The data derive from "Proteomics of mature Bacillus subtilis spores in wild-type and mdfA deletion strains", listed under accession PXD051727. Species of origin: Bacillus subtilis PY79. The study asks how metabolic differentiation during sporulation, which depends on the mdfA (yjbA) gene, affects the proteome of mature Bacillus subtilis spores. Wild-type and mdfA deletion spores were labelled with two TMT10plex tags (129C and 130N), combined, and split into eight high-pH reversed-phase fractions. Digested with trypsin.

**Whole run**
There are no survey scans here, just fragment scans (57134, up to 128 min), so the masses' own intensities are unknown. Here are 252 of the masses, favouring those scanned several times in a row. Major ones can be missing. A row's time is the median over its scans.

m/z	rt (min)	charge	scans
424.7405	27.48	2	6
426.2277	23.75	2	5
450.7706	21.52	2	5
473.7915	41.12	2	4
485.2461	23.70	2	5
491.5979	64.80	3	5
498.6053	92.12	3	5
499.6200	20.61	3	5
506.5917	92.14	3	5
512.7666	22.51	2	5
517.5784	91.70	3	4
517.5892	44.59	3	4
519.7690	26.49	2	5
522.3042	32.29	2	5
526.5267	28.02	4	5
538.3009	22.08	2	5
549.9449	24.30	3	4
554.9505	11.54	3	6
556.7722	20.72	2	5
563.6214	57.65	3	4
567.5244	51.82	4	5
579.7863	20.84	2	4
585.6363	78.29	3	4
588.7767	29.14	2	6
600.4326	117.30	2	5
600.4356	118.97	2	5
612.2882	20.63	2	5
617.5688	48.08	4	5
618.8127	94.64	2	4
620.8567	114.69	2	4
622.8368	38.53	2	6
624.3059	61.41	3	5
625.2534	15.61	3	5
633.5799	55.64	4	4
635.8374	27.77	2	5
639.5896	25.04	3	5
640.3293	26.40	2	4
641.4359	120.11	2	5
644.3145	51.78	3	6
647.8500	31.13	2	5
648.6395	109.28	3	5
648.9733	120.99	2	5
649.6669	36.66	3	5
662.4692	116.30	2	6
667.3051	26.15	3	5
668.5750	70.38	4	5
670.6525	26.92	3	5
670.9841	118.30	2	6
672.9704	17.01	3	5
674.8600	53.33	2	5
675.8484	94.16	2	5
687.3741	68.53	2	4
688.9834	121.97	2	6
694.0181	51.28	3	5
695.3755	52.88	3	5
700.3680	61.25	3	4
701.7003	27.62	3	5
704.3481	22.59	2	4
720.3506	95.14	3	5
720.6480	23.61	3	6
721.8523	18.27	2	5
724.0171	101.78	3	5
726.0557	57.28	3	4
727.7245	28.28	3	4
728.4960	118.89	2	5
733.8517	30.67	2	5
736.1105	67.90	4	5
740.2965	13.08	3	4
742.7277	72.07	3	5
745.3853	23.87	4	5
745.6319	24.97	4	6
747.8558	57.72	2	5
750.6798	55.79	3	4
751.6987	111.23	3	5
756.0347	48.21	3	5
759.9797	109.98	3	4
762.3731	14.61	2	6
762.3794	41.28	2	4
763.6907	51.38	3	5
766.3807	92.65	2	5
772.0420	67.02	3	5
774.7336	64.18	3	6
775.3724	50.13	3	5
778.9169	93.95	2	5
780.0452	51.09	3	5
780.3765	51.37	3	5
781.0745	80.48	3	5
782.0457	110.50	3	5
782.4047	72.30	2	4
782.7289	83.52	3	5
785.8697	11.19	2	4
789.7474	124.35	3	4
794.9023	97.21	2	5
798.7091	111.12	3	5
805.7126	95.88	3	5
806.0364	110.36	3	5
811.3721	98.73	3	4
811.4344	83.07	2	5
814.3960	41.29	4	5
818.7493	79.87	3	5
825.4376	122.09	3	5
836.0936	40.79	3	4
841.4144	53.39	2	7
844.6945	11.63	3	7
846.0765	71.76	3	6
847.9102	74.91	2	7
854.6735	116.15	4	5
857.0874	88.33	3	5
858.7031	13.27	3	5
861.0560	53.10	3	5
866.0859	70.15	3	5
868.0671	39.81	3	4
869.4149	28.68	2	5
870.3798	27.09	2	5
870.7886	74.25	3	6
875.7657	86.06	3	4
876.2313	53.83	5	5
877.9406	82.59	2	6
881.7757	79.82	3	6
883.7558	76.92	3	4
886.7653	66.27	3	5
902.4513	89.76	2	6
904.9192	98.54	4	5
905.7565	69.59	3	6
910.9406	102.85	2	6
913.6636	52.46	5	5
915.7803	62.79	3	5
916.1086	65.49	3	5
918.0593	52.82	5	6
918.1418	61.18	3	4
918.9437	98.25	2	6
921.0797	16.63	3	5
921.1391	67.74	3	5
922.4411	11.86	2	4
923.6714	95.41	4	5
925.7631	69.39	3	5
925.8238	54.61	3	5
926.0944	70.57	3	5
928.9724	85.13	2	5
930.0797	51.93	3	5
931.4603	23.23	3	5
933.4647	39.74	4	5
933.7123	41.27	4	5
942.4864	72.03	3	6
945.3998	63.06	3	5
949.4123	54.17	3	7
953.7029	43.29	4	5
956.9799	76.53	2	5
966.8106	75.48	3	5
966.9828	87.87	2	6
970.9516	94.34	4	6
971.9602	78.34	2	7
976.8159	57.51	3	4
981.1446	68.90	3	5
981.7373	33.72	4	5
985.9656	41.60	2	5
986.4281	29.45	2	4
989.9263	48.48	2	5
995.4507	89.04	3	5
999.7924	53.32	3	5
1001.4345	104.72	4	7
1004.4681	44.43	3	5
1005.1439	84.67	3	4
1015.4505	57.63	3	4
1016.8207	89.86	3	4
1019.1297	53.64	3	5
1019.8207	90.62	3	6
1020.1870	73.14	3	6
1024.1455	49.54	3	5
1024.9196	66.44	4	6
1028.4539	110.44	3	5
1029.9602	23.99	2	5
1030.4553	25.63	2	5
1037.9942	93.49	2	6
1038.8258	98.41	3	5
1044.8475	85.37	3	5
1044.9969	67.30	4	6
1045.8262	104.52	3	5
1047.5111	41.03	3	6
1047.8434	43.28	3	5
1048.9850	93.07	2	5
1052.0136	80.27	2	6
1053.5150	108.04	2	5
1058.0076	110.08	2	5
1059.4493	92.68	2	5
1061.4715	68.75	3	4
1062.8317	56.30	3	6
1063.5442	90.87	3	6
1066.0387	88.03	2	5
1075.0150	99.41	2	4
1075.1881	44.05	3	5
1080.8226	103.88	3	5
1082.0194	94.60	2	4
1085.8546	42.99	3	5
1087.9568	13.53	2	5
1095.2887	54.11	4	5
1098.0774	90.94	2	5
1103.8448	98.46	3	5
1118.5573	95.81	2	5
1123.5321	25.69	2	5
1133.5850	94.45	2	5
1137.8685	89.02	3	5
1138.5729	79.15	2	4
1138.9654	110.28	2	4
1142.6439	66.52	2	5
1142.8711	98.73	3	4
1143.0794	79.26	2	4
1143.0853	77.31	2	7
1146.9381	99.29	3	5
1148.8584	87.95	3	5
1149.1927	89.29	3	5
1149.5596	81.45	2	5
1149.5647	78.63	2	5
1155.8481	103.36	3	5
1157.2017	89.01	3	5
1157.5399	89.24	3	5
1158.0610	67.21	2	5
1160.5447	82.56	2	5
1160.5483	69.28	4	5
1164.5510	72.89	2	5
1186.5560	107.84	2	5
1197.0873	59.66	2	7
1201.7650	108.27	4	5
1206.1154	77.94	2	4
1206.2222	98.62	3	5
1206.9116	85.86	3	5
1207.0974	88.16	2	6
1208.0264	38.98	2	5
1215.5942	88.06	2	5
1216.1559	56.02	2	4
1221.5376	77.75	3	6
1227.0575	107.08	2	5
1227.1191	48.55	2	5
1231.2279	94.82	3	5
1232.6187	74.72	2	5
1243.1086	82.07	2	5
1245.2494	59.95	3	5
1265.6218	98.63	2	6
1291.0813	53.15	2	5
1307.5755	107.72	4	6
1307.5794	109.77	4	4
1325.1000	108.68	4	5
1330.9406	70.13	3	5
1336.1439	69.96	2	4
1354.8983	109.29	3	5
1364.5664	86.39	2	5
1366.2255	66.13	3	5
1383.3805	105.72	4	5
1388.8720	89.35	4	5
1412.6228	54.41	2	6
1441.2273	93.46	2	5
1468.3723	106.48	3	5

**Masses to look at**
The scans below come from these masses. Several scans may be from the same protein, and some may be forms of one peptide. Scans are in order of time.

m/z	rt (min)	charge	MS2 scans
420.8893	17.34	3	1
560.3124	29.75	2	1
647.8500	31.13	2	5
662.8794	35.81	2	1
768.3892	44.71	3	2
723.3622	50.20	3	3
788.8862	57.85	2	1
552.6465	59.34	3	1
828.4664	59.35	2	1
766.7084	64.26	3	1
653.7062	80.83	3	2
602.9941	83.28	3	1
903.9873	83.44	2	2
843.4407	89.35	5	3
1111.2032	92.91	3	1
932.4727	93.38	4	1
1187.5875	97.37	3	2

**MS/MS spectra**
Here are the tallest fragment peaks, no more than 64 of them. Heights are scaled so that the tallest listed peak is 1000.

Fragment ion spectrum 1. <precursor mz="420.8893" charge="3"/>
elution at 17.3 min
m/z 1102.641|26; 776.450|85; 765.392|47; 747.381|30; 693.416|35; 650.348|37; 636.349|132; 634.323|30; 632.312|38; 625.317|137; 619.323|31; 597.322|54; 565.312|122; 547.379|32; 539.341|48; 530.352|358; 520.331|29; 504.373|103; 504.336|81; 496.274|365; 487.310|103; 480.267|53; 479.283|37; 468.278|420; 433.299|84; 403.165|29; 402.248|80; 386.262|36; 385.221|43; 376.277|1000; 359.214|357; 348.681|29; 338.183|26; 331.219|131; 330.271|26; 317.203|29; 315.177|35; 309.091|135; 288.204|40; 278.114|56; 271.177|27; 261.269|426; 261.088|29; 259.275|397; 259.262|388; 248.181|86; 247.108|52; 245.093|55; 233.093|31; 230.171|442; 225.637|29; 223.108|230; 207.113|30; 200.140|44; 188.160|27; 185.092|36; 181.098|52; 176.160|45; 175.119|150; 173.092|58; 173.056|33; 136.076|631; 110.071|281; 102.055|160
Leading candidate: (tmt)-EHEAYNIR [almost certain, 99%]
From: Regulatory protein RapF (rapF, P71002)
Ion assignments: imm(Y) at 136.08; intact tag at 230.17; a2 at 468.28; b2 at 496.27; b1 at 359.21; imm(H) at 110.07; imm(E) at 102.06; y1 at 175.12; b3 at 625.32; y5 at 636.35; a1 at 331.22; y4 at 565.31; y3 at 402.25; a3 at 597.32; y6 at 765.39; y3-NH3 at 385.22; y2 at 288.20; y5-NH3 at 619.32; y6-H2O at 747.38; b4^2+ at 348.68; y2-NH3 at 271.18

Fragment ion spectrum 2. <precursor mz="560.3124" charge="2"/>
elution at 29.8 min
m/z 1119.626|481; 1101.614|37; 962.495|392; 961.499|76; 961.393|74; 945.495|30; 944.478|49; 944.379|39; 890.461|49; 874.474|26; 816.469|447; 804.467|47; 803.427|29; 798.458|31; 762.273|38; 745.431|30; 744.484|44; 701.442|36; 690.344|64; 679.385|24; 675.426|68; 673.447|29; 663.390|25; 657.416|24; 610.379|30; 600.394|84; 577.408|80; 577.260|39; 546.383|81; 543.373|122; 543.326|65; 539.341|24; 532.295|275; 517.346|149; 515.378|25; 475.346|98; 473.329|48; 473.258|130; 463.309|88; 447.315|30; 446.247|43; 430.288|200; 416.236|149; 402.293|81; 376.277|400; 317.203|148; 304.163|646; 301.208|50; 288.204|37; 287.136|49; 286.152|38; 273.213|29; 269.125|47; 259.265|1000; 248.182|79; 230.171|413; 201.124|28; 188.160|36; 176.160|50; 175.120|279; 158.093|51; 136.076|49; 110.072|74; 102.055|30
Leading candidate: (tmt)-SIIGTDER [almost certain, 99%]
From: Extracellular metalloprotease (mpr, P39790)
Ion assignments: y2 at 304.16; parent at 1119.63; b6 at 816.47; intact tag at 230.17; y1 at 175.12; b2 at 430.29; b1 at 317.20; b3 at 543.37; b4 at 600.39; a2 at 402.29; y6 at 690.34; y1-NH3 at 158.09; y2-NH3 at 287.14; y5 at 577.26; y2-H2O at 286.15; b5 at 701.44; b6-H2O at 798.46; imm(E) at 102.06; y7 at 803.43; a5 at 673.45; a3 at 515.38

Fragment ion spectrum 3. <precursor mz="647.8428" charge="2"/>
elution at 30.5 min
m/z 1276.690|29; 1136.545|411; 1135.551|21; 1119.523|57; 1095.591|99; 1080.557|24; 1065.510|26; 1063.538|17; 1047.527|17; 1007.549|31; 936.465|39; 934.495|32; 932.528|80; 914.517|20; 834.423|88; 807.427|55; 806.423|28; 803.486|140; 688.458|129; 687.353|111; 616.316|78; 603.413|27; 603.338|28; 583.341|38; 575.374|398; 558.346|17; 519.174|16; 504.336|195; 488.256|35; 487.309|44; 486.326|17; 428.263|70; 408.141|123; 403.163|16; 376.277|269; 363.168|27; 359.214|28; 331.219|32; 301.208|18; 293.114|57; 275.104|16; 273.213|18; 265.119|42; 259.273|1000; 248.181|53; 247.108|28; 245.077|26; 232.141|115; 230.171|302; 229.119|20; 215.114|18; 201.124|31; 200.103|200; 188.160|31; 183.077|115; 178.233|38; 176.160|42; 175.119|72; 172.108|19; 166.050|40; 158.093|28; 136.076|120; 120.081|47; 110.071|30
Leading candidate: (tmt)-EEQAFVEGR selected as M+1 [more likely than not, 80%]
From: Transcription elongation factor GreA (greA, P80240), if the peptide is right
Ion assignments: intact tag at 230.17; y2 at 232.14; b4 at 687.35; b5 at 834.42; b3 at 616.32; y1 at 175.12; y7 isotope at 807.43; imm(F) at 120.08; b2 at 488.26; a1 at 331.22; b1 at 359.21; y7 at 806.42; y1-NH3 at 158.09; y2-NH3 at 215.11

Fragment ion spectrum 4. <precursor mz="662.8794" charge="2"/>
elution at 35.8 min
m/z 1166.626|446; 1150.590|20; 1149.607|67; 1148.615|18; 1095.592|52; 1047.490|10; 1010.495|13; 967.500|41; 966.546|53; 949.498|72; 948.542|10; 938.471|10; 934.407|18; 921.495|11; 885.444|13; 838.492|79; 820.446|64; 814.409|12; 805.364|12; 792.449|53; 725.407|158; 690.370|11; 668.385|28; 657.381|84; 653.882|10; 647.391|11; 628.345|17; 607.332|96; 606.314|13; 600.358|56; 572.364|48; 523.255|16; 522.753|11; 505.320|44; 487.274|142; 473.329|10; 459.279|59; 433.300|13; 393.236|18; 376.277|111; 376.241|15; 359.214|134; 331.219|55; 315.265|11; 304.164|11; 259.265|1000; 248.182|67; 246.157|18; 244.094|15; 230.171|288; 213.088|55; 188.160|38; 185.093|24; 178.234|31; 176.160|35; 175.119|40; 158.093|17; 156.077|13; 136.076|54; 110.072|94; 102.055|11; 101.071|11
Leading candidate: (tmt)-EQLGYEK(tmt) [almost certain, 99%]
From: DUF4479 domain-containing protein (ytpR, A0AAP2PVR7)
Ion assignments: intact tag at 230.17; y4 at 725.41; b2 at 487.27; b1 at 359.21; y1 at 376.28; b4 at 657.38; y5 at 838.49; b5 at 820.45; a2 at 459.28; b3 at 600.36; a1 at 331.22; imm(Y) at 136.08; y6 at 966.55; a5 at 792.45; a3 at 572.36; y2 at 505.32; y3 at 668.39; imm(Q) at 101.07; imm(E) at 102.06; y6-H2O at 948.54; parent-H2O^2+ at 653.88

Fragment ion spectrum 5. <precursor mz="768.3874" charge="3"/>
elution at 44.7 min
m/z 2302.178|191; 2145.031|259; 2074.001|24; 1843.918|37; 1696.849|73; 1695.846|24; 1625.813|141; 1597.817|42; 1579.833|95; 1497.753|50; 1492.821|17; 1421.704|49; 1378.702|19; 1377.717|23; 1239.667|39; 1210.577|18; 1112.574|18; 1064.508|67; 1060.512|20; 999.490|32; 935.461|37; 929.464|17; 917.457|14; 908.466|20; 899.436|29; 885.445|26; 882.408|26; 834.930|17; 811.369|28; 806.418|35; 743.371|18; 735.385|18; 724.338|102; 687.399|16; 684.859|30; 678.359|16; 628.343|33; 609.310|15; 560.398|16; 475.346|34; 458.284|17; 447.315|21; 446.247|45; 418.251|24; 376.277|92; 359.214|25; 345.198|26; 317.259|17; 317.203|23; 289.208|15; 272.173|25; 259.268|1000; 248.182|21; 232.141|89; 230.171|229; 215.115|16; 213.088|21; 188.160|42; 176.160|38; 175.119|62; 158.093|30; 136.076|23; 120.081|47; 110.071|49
Leading candidate: (tmt)-SEYDSAK(tmt)EEQAFVEGR [almost certain, 99%]
From: Transcription elongation factor GreA (greA, P80240)
Ion assignments: intact tag at 230.17; b10 at 1625.81; b4 at 724.34; y12 at 1579.83; y2 at 232.14; b11 at 1696.85; y9 at 1064.51; y1 at 175.12; b9 at 1497.75; imm(F) at 120.08; b2 at 446.25; a10 at 1597.82; b7 at 1239.67; b12 at 1843.92; y8 at 935.46; y7 at 806.42; b8^2+ at 684.86; y1-NH3 at 158.09; b5 at 811.37; b6 at 882.41; a2 at 418.25; b1 at 317.20; imm(Y) at 136.08; y14^2+ at 929.46; y6 at 678.36; y2-NH3 at 215.12; b3 at 609.31; a1 at 289.21; y8-H2O at 917.46

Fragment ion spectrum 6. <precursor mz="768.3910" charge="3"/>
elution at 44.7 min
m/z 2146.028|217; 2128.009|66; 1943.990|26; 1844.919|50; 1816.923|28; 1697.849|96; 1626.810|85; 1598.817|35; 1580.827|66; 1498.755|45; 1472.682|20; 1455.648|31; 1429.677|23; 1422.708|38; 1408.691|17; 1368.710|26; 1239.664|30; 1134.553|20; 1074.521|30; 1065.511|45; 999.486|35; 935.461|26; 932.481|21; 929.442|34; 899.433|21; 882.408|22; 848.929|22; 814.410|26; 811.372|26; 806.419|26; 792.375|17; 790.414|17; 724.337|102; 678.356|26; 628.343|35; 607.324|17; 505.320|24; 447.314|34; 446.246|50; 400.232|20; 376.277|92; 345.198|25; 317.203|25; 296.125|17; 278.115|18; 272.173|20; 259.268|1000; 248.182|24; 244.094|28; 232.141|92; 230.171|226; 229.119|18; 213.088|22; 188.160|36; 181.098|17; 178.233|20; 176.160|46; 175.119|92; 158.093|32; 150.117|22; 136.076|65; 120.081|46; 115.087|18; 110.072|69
Same precursor as scan 5 and at about the same time. The peaks in common include scan 5's b5, b6, b7, y1, y2, y6, y7 and y8.
Leading candidate: (tmt)-SEYDSAK(tmt)EEQAFVEGR [almost certain, 99%]
From: Transcription elongation factor GreA (greA, P80240)
Ion assignments: intact tag at 230.17; b4 at 724.34; y2 at 232.14; y1 at 175.12; imm(Y) at 136.08; b2 at 446.25; imm(F) at 120.08; y1-NH3 at 158.09; b7 at 1239.66; y7 at 806.42; y8 at 935.46; b8 at 1368.71; y6 at 678.36; b5 at 811.37; b1 at 317.20; b6 at 882.41; b11^2+ at 848.93; y5 at 607.32; y12^2+ at 790.41; y3^2+ at 181.10

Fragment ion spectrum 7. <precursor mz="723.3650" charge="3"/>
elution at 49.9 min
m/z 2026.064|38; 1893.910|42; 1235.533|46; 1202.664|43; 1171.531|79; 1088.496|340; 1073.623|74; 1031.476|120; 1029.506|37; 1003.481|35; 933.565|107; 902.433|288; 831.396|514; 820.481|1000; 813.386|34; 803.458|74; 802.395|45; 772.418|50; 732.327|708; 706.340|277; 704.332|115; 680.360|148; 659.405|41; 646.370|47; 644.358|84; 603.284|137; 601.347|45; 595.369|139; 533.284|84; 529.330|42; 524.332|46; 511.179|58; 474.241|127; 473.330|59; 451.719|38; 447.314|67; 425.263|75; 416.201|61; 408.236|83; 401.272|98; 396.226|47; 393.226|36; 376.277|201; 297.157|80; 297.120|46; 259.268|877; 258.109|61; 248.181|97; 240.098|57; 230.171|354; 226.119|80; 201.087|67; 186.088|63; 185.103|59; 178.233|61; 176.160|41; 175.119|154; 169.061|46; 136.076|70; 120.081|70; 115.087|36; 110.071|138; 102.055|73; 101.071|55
Leading candidate: (tmt)-EDEEVAEGM(ox)IPQAVHIR [almost certain, 99%]
From: Putative sulfurtransferase YtwF (ytwF, O32072)
Ion assignments: y7 at 820.48; b4 at 732.33; b5 at 831.40; intact tag at 230.17; b8 at 1088.50; b6 at 902.43; y1 at 175.12; y5 at 595.37; imm(H) at 110.07; b3 at 603.28; b2 at 474.24; b7 at 1031.48; a4 at 704.33; y8 at 933.57; int PQAVH at 533.28; y3-NH3 at 408.24; int PQA at 297.16; int PQ at 226.12; b9-CH4SO at 1171.53; y3 at 425.26; y10-CH4SO at 1073.62; y7-NH3 at 803.46; imm(E) at 102.06; int AE at 201.09; int AEG at 258.11; int AEG-H2O at 240.10; imm(Q) at 101.07; int PQAVHI at 646.37; int PQAV at 396.23; y4 at 524.33; b9 at 1235.53; y11-CH4SO at 1202.66; a7 at 1003.48; b5-H2O at 813.39

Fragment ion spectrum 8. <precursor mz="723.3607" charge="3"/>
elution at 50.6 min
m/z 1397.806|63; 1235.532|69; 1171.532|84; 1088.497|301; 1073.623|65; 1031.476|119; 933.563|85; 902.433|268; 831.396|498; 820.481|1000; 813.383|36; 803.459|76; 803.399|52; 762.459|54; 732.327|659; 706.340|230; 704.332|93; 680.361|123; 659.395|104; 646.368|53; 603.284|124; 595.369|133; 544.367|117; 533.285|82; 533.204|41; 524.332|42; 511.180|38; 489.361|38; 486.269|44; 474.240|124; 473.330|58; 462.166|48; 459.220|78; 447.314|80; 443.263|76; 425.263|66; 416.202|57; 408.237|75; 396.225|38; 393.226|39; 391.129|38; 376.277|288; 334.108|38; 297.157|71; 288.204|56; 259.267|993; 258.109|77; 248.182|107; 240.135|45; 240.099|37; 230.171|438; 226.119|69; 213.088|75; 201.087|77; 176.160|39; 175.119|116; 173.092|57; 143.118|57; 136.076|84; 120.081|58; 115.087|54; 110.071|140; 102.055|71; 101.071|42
Same precursor as scan 7. Recurring here: that scan's b8, b9, y1, y3, y4, y5, y7 and y8.
Leading candidate: (tmt)-EDEEVAEGM(ox)IPQAVHIR [highly likely, 90%]
From: Putative sulfurtransferase YtwF (ytwF, O32072)
Ion assignments: y7 at 820.48; b4 at 732.33; b5 at 831.40; intact tag at 230.17; b8 at 1088.50; b6 at 902.43; imm(H) at 110.07; y5 at 595.37; b2 at 474.24; b3 at 603.28; b7 at 1031.48; y1 at 175.12; a4 at 704.33; y8 at 933.56; b9-CH4SO at 1171.53; int PQAVH at 533.29; int AE at 201.09; int AEG at 258.11; y7-NH3 at 803.46; y3-NH3 at 408.24; int PQA at 297.16; imm(E) at 102.06; int PQ at 226.12; b9 at 1235.53; y3 at 425.26; y10-CH4SO at 1073.62; int AE-CO at 173.09; y2 at 288.20; int PQAVHI at 646.37; a5 at 803.40; y4 at 524.33; imm(Q) at 101.07; int EGM(ox) at 334.11; int PQAV at 396.23; int AEG-H2O at 240.10; b5-H2O at 813.38

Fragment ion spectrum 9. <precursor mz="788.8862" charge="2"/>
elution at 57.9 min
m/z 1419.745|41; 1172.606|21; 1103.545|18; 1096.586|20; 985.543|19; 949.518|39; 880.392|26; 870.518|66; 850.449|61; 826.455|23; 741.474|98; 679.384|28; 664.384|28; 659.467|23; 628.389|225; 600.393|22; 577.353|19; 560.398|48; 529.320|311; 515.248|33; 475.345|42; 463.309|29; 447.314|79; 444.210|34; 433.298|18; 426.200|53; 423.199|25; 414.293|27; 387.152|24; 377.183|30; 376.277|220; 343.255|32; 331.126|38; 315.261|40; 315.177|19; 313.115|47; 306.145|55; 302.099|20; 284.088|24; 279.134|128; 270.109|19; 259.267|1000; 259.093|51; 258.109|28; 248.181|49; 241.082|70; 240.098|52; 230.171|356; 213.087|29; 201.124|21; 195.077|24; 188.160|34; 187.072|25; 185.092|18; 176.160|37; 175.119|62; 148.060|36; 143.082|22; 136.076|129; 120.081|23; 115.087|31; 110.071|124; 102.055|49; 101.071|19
Leading candidate: (tmt)-LADVIEDGEQEE selected as M+1 [almost certain, 99%]
From: HPr kinase/phosphorylase (hprK, O34483)
Ion assignments: intact tag at 230.17; b3 at 529.32; b4 at 628.39; b5 at 741.47; b6 at 870.52; y2-H2O at 259.09; imm(E) at 102.06; a1 at 315.26; y1 at 148.06; b1 at 343.26; b2 at 414.29; int EDG-H2O at 284.09; y3-H2O at 387.15; a4 at 600.39; int EDG at 302.10; imm(Q) at 101.07; b7 at 985.54

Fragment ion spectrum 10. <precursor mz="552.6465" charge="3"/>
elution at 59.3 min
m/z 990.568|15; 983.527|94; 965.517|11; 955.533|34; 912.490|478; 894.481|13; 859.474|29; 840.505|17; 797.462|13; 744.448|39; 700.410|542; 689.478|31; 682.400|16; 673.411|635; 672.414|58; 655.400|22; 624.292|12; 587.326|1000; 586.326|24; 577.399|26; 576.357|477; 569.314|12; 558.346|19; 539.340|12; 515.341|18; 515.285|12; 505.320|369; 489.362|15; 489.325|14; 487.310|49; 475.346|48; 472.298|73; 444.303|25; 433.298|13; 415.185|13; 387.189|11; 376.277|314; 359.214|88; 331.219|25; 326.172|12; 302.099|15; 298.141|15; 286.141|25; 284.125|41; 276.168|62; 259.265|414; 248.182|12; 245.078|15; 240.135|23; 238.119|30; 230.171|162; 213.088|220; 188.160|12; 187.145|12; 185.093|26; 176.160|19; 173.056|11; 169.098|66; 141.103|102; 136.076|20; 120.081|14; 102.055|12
Leading candidate: (tmt)-ELDLPDAPAEK(tmt) [almost certain, 99%]
From: DUF4479 domain-containing protein (ytpR, A0AAP2PVR7)
Ion assignments: b3 at 587.33; y4 at 673.41; b4 at 700.41; b6 at 912.49; y3 at 576.36; y2 at 505.32; y1 at 376.28; int PD at 213.09; intact tag at 230.17; int AP-CO at 141.10; b7 at 983.53; b1 at 359.21; b2 at 472.30; int AP at 169.10; a4 at 672.41; y2-H2O at 487.31; int PDA at 284.13; y5 at 744.45; a7 at 955.53; y6 at 859.47; int PD-CO at 185.09; a2 at 444.30; a1 at 331.22; int APA at 240.14; y4-H2O at 655.40; y3-H2O at 558.35; b4-H2O at 682.40; int PAE at 298.14; b6-H2O at 894.48; b5 at 797.46; imm(E) at 102.06; int DLP at 326.17; b3-H2O at 569.31; b7-H2O at 965.52

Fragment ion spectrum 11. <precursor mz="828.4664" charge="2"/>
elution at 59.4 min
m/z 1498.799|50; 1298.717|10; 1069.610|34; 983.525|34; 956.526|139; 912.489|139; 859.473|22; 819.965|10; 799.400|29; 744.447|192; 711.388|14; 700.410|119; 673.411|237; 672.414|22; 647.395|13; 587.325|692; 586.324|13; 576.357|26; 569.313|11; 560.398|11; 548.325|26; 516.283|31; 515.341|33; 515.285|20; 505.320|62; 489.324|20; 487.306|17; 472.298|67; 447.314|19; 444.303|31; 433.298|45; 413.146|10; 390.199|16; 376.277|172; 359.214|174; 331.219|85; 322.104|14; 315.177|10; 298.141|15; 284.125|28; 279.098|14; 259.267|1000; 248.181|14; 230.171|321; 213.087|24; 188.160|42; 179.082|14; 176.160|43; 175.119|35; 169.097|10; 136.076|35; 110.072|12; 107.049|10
Same neutral mass as scan 10, in a different charge state and at about the same time. Shared peaks include scan 10's b6, b7, y1, y2, y3, y4, y5 and y6.
Leading candidate: (tmt)-ELDLPDAPAEK(tmt) [almost certain, 99%]
From: DUF4479 domain-containing protein (ytpR, A0AAP2PVR7)
Ion assignments: b3 at 587.33; intact tag at 230.17; y4 at 673.41; y5 at 744.45; b1 at 359.21; y1 at 376.28; b6 at 912.49; y7 at 956.53; b4 at 700.41; a1 at 331.22; b2 at 472.30; y2 at 505.32; y8 at 1069.61; b7 at 983.53; a2 at 444.30; int PDA at 284.13; y3 at 576.36; int PD at 213.09; a4 at 672.41; y6 at 859.47; y2-H2O at 487.31; int PAE at 298.14; b3-H2O at 569.31; int AP at 169.10

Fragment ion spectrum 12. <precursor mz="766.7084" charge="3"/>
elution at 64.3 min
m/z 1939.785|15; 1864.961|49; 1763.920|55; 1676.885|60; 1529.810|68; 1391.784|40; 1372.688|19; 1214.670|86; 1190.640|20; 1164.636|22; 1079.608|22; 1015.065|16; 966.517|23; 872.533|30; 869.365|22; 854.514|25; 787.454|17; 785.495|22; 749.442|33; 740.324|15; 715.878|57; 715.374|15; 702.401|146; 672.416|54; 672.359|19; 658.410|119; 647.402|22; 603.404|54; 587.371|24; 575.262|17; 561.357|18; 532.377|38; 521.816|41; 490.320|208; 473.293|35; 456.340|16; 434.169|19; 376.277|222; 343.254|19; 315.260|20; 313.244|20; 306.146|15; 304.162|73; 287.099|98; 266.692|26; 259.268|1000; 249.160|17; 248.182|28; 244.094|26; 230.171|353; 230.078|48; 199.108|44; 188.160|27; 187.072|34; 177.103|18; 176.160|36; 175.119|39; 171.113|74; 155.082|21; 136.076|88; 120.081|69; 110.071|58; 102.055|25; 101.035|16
Leading candidate: (tmt)-LLTDLSYEQHEYSADER [highly likely, 90%]
From: Transcriptional regulator MtlR (mtlR, P96574)
Ion assignments: intact tag at 230.17; imm(Y) at 136.08; y2 at 304.16; imm(H) at 110.07; b4 at 672.42; y1 at 175.12; b6 at 872.53; b6-H2O at 854.51; imm(E) at 102.06; b8 at 1164.64; y7 at 869.37; b5 at 785.50; a1 at 315.26; b1 at 343.25; b2 at 456.34; y6 at 740.32; b10^2+ at 715.37

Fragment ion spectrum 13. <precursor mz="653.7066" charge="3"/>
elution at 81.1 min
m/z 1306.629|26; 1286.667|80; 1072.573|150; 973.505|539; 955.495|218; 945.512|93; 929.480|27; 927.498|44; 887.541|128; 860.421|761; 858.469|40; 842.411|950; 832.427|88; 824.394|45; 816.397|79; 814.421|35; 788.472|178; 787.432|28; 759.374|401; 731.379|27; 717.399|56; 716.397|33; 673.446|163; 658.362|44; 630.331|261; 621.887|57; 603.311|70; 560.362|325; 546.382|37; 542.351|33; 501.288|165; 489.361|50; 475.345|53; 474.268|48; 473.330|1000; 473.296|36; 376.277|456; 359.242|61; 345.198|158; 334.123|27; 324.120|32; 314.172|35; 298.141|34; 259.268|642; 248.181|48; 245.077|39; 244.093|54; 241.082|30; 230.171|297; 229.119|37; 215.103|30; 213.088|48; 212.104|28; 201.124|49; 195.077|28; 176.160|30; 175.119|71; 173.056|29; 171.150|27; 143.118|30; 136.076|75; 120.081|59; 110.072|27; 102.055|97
Leading candidate: (tmt)-N(deam)GVEETLVVDLSPK(tmt) [almost certain, 99%]
From: DUF4479 domain-containing protein (ytpR, A0AAP2PVR7)
Ion assignments: y2 at 473.33; b6-H2O at 842.41; b6 at 860.42; b7 at 973.51; y1 at 376.28; b5 at 759.37; y3 at 560.36; intact tag at 230.17; b4 at 630.33; b7-H2O at 955.50; y5 at 788.47; b3 at 501.29; y4 at 673.45; b1 at 345.20; b8 at 1072.57; y6 at 887.54; imm(E) at 102.06; a7 at 945.51; a6 at 832.43; b10 at 1286.67; int LS at 201.12; int VE at 229.12; a3 at 473.30; int VVD at 314.17; y3-H2O at 542.35; int VD at 215.10; a5 at 731.38

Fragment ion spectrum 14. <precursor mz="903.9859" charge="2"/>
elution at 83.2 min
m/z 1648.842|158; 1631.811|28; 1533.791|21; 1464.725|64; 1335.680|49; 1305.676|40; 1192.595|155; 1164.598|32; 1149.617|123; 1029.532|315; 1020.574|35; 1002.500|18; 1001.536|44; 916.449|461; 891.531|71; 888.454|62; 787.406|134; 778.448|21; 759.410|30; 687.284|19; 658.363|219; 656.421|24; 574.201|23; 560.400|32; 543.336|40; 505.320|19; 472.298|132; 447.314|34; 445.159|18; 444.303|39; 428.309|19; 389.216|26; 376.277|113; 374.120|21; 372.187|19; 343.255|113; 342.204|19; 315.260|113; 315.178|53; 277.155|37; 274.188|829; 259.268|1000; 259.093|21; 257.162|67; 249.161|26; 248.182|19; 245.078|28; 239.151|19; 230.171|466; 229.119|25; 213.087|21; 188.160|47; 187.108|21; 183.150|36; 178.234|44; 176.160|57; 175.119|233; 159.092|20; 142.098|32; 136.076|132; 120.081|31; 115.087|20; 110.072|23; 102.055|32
Leading candidate: (tmt)-IEADEELYLIDVR [almost certain, 99%]
From: Putative sulfurtransferase YtwF (ytwF, O32072)
Ion assignments: y2 at 274.19; intact tag at 230.17; b6 at 916.45; b7 at 1029.53; y1 at 175.12; b4 at 658.36; b8 at 1192.60; b5 at 787.41; imm(Y) at 136.08; b2 at 472.30; y9 at 1149.62; b1 at 343.26; a1 at 315.26; y7 at 891.53; y2-NH3 at 257.16; y12 at 1464.73; a6 at 888.45; y11 at 1335.68; a7 at 1001.54; b3 at 543.34; b9 at 1305.68; a2 at 444.30; int LY at 277.16; y8 at 1020.57; imm(E) at 102.06; a8 at 1164.60; a5 at 759.41; int DE at 245.08; y3 at 389.22; int LY-CO at 249.16; int ID at 229.12; int EE at 259.09; int DEE at 374.12; b11 at 1533.79; y6 at 778.45; y3-NH3 at 372.19; int LID at 342.20; int EADE at 445.16

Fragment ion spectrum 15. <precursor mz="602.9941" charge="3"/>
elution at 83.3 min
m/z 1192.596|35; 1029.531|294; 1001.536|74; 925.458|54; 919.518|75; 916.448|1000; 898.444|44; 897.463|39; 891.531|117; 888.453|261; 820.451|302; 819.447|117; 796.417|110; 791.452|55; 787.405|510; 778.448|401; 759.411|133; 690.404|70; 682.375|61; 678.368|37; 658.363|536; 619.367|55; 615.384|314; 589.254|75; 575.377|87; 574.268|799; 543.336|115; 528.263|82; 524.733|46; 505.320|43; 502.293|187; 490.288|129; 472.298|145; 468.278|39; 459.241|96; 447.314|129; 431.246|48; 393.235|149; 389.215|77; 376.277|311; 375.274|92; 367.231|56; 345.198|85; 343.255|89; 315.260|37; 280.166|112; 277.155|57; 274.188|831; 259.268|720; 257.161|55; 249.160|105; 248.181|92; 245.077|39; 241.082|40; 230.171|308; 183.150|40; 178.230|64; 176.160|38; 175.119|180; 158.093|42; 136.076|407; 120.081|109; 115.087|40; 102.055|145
Same neutral mass as scan 14, at another charge and at about the same time. Shared peaks include scan 14's b6, b7, b8, y1, y2, y3, y6 and y7.
Leading candidate: (tmt)-IEADEELYLIDVR [almost certain, 99%]
From: Putative sulfurtransferase YtwF (ytwF, O32072)
Ion assignments: b6 at 916.45; y2 at 274.19; b4 at 658.36; b5 at 787.41; imm(Y) at 136.08; y6 at 778.45; y5 at 615.38; intact tag at 230.17; b7 at 1029.53; a6 at 888.45; y1 at 175.12; imm(E) at 102.06; b2 at 472.30; a5 at 759.41; y7 at 891.53; b3 at 543.34; int LY-CO at 249.16; b1 at 343.26; y3 at 389.22; a7 at 1001.54; int LY at 277.16; y2-NH3 at 257.16; b6-H2O at 898.44; y1-NH3 at 158.09; int DE at 245.08; a1 at 315.26; b8 at 1192.60

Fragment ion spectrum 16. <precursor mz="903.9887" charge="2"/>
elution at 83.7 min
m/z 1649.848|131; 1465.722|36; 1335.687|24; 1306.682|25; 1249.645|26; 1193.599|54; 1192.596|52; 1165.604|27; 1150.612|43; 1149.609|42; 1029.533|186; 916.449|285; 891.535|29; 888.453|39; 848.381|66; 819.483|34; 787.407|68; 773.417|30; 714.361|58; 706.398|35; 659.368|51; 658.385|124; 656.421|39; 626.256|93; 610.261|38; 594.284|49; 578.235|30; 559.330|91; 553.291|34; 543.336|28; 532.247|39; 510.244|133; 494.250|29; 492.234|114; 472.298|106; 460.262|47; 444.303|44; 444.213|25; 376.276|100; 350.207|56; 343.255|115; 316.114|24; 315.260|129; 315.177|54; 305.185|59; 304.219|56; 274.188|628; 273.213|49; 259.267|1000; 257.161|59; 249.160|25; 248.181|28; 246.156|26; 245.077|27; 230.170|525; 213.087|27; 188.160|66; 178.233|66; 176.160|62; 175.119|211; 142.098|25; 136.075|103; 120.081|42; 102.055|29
Same neutral mass as scan 15, in a different charge state and at about the same time. Shared peaks include scan 15's b3, b5, b6, b7, b8, y1, y2 and y7.
Leading candidate: (tmt)-IEADEELYLIDVR [almost certain, 99%]
From: Putative sulfurtransferase YtwF (ytwF, O32072)
Ion assignments: y2 at 274.19; intact tag at 230.17; b6 at 916.45; y1 at 175.12; b7 at 1029.53; a1 at 315.26; b1 at 343.26; b2 at 472.30; imm(Y) at 136.08; b5 at 787.41; y2-NH3 at 257.16; b8 isotope at 1193.60; b8 at 1192.60; a2 at 444.30; y9 isotope at 1150.61; y9 at 1149.61; a6 at 888.45; imm(E) at 102.06; y7 at 891.54; b3 at 543.34; y11 at 1335.69; int EAD at 316.11

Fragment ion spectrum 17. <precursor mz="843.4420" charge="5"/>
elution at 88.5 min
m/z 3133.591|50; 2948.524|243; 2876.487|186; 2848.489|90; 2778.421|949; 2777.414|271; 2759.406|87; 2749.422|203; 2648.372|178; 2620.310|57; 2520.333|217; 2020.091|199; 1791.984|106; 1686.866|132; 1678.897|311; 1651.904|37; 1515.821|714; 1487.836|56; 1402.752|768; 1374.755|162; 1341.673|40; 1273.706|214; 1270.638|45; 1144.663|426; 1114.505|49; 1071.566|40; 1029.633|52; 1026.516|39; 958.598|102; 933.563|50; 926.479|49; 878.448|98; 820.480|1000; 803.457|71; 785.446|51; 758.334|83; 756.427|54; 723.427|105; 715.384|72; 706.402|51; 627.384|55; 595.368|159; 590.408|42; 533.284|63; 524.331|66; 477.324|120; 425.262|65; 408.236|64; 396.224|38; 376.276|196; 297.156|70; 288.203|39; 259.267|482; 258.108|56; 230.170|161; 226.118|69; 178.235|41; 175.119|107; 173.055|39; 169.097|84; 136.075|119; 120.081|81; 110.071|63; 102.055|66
Relative to scan 7, this peptide measures about 2045.10 Da heavier. Recurring here: that scan's y1, y3, y4, y5, y7 and y8. Shifted by that mass: that scan's b3 to 2648.37 (b18 here), b4 to 2777.41 (b19 here), b5 to 2876.49 (b20 here), b8 to 3133.59 (b23 here).
Leading candidate: (tmt)-EK(tmt)IEADEELYLIDVREDEEVAEGM(ox)IPQAVHIR [almost certain, 99%]
From: Putative sulfurtransferase YtwF (ytwF, O32072)
Ion assignments: y7 at 820.48; b8 at 1402.75; b9 at 1515.82; b6 at 1144.66; b10 at 1678.90; b19 at 2777.41; b7 at 1273.71; a19 at 2749.42; b13 at 2020.09; b20 at 2876.49; b18 at 2648.37; a8 at 1374.76; intact tag at 230.17; y5 at 595.37; imm(Y) at 136.08; y1 at 175.12; b11 at 1791.98; y6 at 723.43; b4 at 958.60; a20 at 2848.49; b19-H2O at 2759.41; y7-NH3 at 803.46; int PQA at 297.16; int PQ at 226.12; imm(E) at 102.06; y4 at 524.33; y3 at 425.26; y3-NH3 at 408.24; imm(H) at 110.07; int PQAVH at 533.28; a9 at 1487.84; int AEG at 258.11; b5 at 1029.63; y6-NH3 at 706.40; b23 at 3133.59; y8 at 933.56; b19^3+ at 926.48; y2 at 288.20; int PQAV at 396.22

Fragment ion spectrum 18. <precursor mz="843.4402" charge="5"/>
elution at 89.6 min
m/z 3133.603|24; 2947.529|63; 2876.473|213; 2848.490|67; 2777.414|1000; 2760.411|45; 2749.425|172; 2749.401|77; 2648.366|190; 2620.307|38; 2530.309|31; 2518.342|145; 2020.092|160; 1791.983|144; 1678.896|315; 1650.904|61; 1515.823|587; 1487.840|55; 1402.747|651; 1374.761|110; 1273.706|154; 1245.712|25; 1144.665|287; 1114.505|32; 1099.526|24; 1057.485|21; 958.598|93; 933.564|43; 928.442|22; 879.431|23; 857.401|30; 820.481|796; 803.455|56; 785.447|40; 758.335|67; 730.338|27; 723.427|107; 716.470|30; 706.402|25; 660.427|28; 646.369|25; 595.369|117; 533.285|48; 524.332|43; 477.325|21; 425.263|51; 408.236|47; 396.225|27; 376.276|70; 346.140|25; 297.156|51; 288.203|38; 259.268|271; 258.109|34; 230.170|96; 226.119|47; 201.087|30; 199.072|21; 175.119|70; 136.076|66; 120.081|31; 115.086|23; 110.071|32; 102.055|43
Same precursor as scan 17. The peaks in common include that scan's y1, y2, y3, y4, y5, y6, y7 and y8.
Leading candidate: (tmt)-EK(tmt)IEADEELYLIDVREDEEVAEGM(ox)IPQAVHIR [almost certain, 99%]
From: Putative sulfurtransferase YtwF (ytwF, O32072)
Ion assignments: b19 at 2777.41; y7 at 820.48; b8 at 1402.75; b9 at 1515.82; b10 at 1678.90; b6 at 1144.67; b20 at 2876.47; b18 at 2648.37; a19 at 2749.43; b13 at 2020.09; b7 at 1273.71; b11 at 1791.98; y5 at 595.37; a8 at 1374.76; y6 at 723.43; intact tag at 230.17; b4 at 958.60; y1 at 175.12; a20 at 2848.49; imm(Y) at 136.08; b21 at 2947.53; a10 at 1650.90; y7-NH3 at 803.46; a9 at 1487.84; y3 at 425.26; int PQA at 297.16; int PQAVH at 533.29; int PQ at 226.12; y3-NH3 at 408.24; b19-NH3 at 2760.41; y8 at 933.56; imm(E) at 102.06; y4 at 524.33; y2 at 288.20; int AEG at 258.11; imm(H) at 110.07; b2 at 716.47; int EA at 201.09; int PQAV at 396.23; int PQAVHI at 646.37; a7 at 1245.71; y6-NH3 at 706.40; b23 at 3133.60

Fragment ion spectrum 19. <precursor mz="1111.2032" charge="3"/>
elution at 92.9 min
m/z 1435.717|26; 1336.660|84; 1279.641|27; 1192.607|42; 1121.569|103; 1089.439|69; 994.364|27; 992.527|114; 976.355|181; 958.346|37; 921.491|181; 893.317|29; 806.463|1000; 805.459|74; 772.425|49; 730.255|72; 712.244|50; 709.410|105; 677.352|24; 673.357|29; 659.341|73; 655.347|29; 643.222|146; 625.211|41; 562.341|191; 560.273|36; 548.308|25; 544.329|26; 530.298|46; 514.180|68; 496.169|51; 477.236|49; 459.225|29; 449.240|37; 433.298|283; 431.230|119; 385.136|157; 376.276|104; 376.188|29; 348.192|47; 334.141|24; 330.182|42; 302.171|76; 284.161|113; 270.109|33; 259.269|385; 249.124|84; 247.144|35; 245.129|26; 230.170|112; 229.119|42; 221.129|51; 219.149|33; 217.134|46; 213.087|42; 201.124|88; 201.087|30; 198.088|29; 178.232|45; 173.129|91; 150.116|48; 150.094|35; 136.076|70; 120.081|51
Leading candidate: TVTFVELPDGDEESYTIVGSAEADPFEGK(tmt) [almost certain, 99%]
From: Transcription elongation factor GreA (greA, P80240)
Ion assignments: y5 at 806.46; y2 at 433.30; y3 at 562.34; y6 at 921.49; int PDGD at 385.14; int PDGDEE at 643.22; b4-H2O at 431.23; y7 at 992.53; b3-H2O at 284.16; intact tag at 230.17; y4 at 709.41; y1 at 376.28; y8 at 1121.57; a2 at 173.13; b2 at 201.12; int TF at 249.12; y11 at 1336.66; b3 at 302.17; b6-H2O at 659.34; imm(Y) at 136.08; int PDGDE at 514.18; int TF-CO at 221.13; imm(F) at 120.08; b7-H2O at 772.43; int TFVE at 477.24; int VTF at 348.19; int PF-CO at 217.13; b5-H2O at 530.30; int VTF-H2O at 330.18; y9 at 1192.61; int VE at 229.12; int PD at 213.09; b4 at 449.24; int FV at 247.14; int FV-CO at 219.15; int PDG at 270.11; int AE at 201.09; int FVE at 376.19; y10 at 1279.64; int PF at 245.13; y3-H2O at 544.33; y12 at 1435.72; b5 at 548.31; int FEG at 334.14; b6 at 677.35

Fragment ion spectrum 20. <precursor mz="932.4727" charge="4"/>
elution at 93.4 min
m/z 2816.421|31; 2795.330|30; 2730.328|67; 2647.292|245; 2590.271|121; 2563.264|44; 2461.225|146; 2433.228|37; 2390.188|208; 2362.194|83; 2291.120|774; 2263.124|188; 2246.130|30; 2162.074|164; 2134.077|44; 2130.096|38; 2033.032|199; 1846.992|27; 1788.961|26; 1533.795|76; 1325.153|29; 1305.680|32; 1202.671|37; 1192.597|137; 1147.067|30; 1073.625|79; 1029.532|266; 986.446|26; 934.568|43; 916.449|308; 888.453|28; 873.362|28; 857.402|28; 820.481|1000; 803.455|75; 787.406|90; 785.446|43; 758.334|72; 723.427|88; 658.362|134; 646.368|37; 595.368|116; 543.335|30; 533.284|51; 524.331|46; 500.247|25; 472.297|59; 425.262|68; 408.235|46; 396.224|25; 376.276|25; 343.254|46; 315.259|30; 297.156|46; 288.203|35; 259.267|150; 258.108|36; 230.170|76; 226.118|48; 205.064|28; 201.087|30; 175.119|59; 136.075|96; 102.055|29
Relative to scan 18, the neutral mass is about 486.30 Da lighter. The peaks in common include that scan's y1, y2, y3, y4, y5, y6 and y7. Moved by the same mass: scan 18's b4 to 472.30 (b2 here), b6 to 658.36 (b4 here), b7 to 787.41 (b5 here), b8 to 916.45 (b6 here), b9 to 1029.53 (b7 here).
Leading candidate: (tmt)-IEADEELYLIDVREDEEVAEGM(ox)IPQAVHIR [almost certain, 99%]
From: Putative sulfurtransferase YtwF (ytwF, O32072)
Ion assignments: y7 at 820.48; b17 at 2291.12; b6 at 916.45; b7 at 1029.53; b21 at 2647.29; b18 at 2390.19; b15 at 2033.03; a17 at 2263.12; b16 at 2162.07; b19 at 2461.23; b8 at 1192.60; b4 at 658.36; b20 at 2590.27; y5 at 595.37; imm(Y) at 136.08; b5 at 787.41; y6 at 723.43; a18 at 2362.19; y10-CH4SO at 1073.63; b11 at 1533.80; intact tag at 230.17; y7-NH3 at 803.46; y3 at 425.26; b22-CH4SO at 2730.33; b2 at 472.30; y1 at 175.12; int PQAVH at 533.28; int PQ at 226.12; b1 at 343.25; y4 at 524.33; y3-NH3 at 408.24; int PQA at 297.16; a16 at 2134.08; y19-CH4SO at 2130.10; y11-CH4SO at 1202.67; int PQAVHI at 646.37; a19 at 2433.23; int AEG at 258.11; y2 at 288.20; b9 at 1305.68; int EA at 201.09; a1 at 315.26; b3 at 543.34; imm(E) at 102.06; a6 at 888.45; int GM(ox) at 205.06; b13 at 1788.96; int PQAV at 396.22; int DVRE at 500.25

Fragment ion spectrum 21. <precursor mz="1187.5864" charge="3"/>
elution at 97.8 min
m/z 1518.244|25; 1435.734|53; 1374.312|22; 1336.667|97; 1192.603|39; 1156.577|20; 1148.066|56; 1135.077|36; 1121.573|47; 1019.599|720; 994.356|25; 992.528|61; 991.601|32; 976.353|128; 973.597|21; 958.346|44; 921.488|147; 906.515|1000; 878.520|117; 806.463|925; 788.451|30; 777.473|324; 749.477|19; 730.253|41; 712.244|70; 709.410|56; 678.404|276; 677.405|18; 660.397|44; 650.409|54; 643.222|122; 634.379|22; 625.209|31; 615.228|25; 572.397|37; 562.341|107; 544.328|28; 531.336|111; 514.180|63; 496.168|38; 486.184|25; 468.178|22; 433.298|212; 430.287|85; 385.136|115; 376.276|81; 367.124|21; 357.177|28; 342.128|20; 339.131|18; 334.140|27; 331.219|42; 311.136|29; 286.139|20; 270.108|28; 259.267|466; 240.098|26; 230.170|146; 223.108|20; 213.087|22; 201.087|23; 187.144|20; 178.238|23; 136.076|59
Compared with scan 19, this peptide measures about 229.15 Da heavier. Recurring here: that scan's y4, y5, y6, y7, y8, y9, y11 and y12. Shifted by that mass: scan 19's b4 to 678.40, b5 to 777.47, b6 to 906.52.
Leading candidate: (tmt)-TVTFVELPDGDEESYTIVGSAEADPFEGK(tmt) [almost certain, 99%]
From: Transcription elongation factor GreA (greA, P80240)
Ion assignments: b6 at 906.52; y5 at 806.46; b7 at 1019.60; b5 at 777.47; b4 at 678.40; y2 at 433.30; y6 at 921.49; intact tag at 230.17; int PDGDEE at 643.22; a6 at 878.52; int PDGD at 385.14; b3 at 531.34; y3 at 562.34; y11 at 1336.67; b2 at 430.29; y1 at 376.28; int PDGDE at 514.18; y7 at 992.53; imm(Y) at 136.08; y4 at 709.41; a4 at 650.41; y12 at 1435.73; y8 at 1121.57; b4-H2O at 660.40; b1 at 331.22; y9 at 1192.60; a7 at 991.60; y5-H2O at 788.45; int PDG at 270.11; y3-H2O at 544.33; int FEG at 334.14; int AE at 201.09; int PD at 213.09; a5 at 749.48

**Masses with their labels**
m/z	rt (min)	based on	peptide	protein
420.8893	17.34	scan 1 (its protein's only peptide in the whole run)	(tmt)-EHEAYNIR	rapF (rests on one peptide)
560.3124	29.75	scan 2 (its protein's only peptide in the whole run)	(tmt)-SIIGTDER	mpr (rests on one peptide)
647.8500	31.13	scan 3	(tmt)-EEQAFVEGR selected as M+1 (uncertain)	greA, if the peptide is right
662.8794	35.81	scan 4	(tmt)-EQLGYEK(tmt)	ytpR
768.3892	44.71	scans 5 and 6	(tmt)-SEYDSAK(tmt)EEQAFVEGR	greA
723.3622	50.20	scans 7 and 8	(tmt)-EDEEVAEGM(ox)IPQAVHIR	ytwF
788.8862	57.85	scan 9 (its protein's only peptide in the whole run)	(tmt)-LADVIEDGEQEE selected as M+1	hprK (rests on one peptide)
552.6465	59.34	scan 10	(tmt)-ELDLPDAPAEK(tmt)	ytpR
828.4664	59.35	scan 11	(tmt)-ELDLPDAPAEK(tmt)	ytpR
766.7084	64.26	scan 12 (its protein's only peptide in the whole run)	(tmt)-LLTDLSYEQHEYSADER	mtlR (rests on one peptide)
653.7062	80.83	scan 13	(tmt)-N(deam)GVEETLVVDLSPK(tmt)	ytpR
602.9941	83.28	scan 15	(tmt)-IEADEELYLIDVR	ytwF
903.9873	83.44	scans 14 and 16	(tmt)-IEADEELYLIDVR	ytwF
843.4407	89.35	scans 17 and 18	(tmt)-EK(tmt)IEADEELYLIDVREDEEVAEGM(ox)IPQAVHIR	ytwF
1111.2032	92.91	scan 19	TVTFVELPDGDEESYTIVGSAEADPFEGK(tmt)	greA
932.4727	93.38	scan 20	(tmt)-IEADEELYLIDVREDEEVAEGM(ox)IPQAVHIR	ytwF
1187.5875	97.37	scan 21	(tmt)-TVTFVELPDGDEESYTIVGSAEADPFEGK(tmt)	greA

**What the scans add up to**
- Scans 4, 10, 11 and 13: 3 peptides of DUF4479 domain-containing protein (ytpR, A0AAP2PVR7). These scans cover residues 24-30, 82-95 and 174-184 of its 201 residues.
- Scans 5, 6, 19 and 21: 2 peptides of Transcription elongation factor GreA (greA, P80240). These scans cover residues 49-64 and 92-120 of its 157 residues. Scan 3 may belong here too.
- Scans 7, 8, 14, 15, 16, 17, 18 and 20: 4 peptides of Putative sulfurtransferase YtwF (ytwF, O32072). These scans cover residues 13-44 of its 103 residues.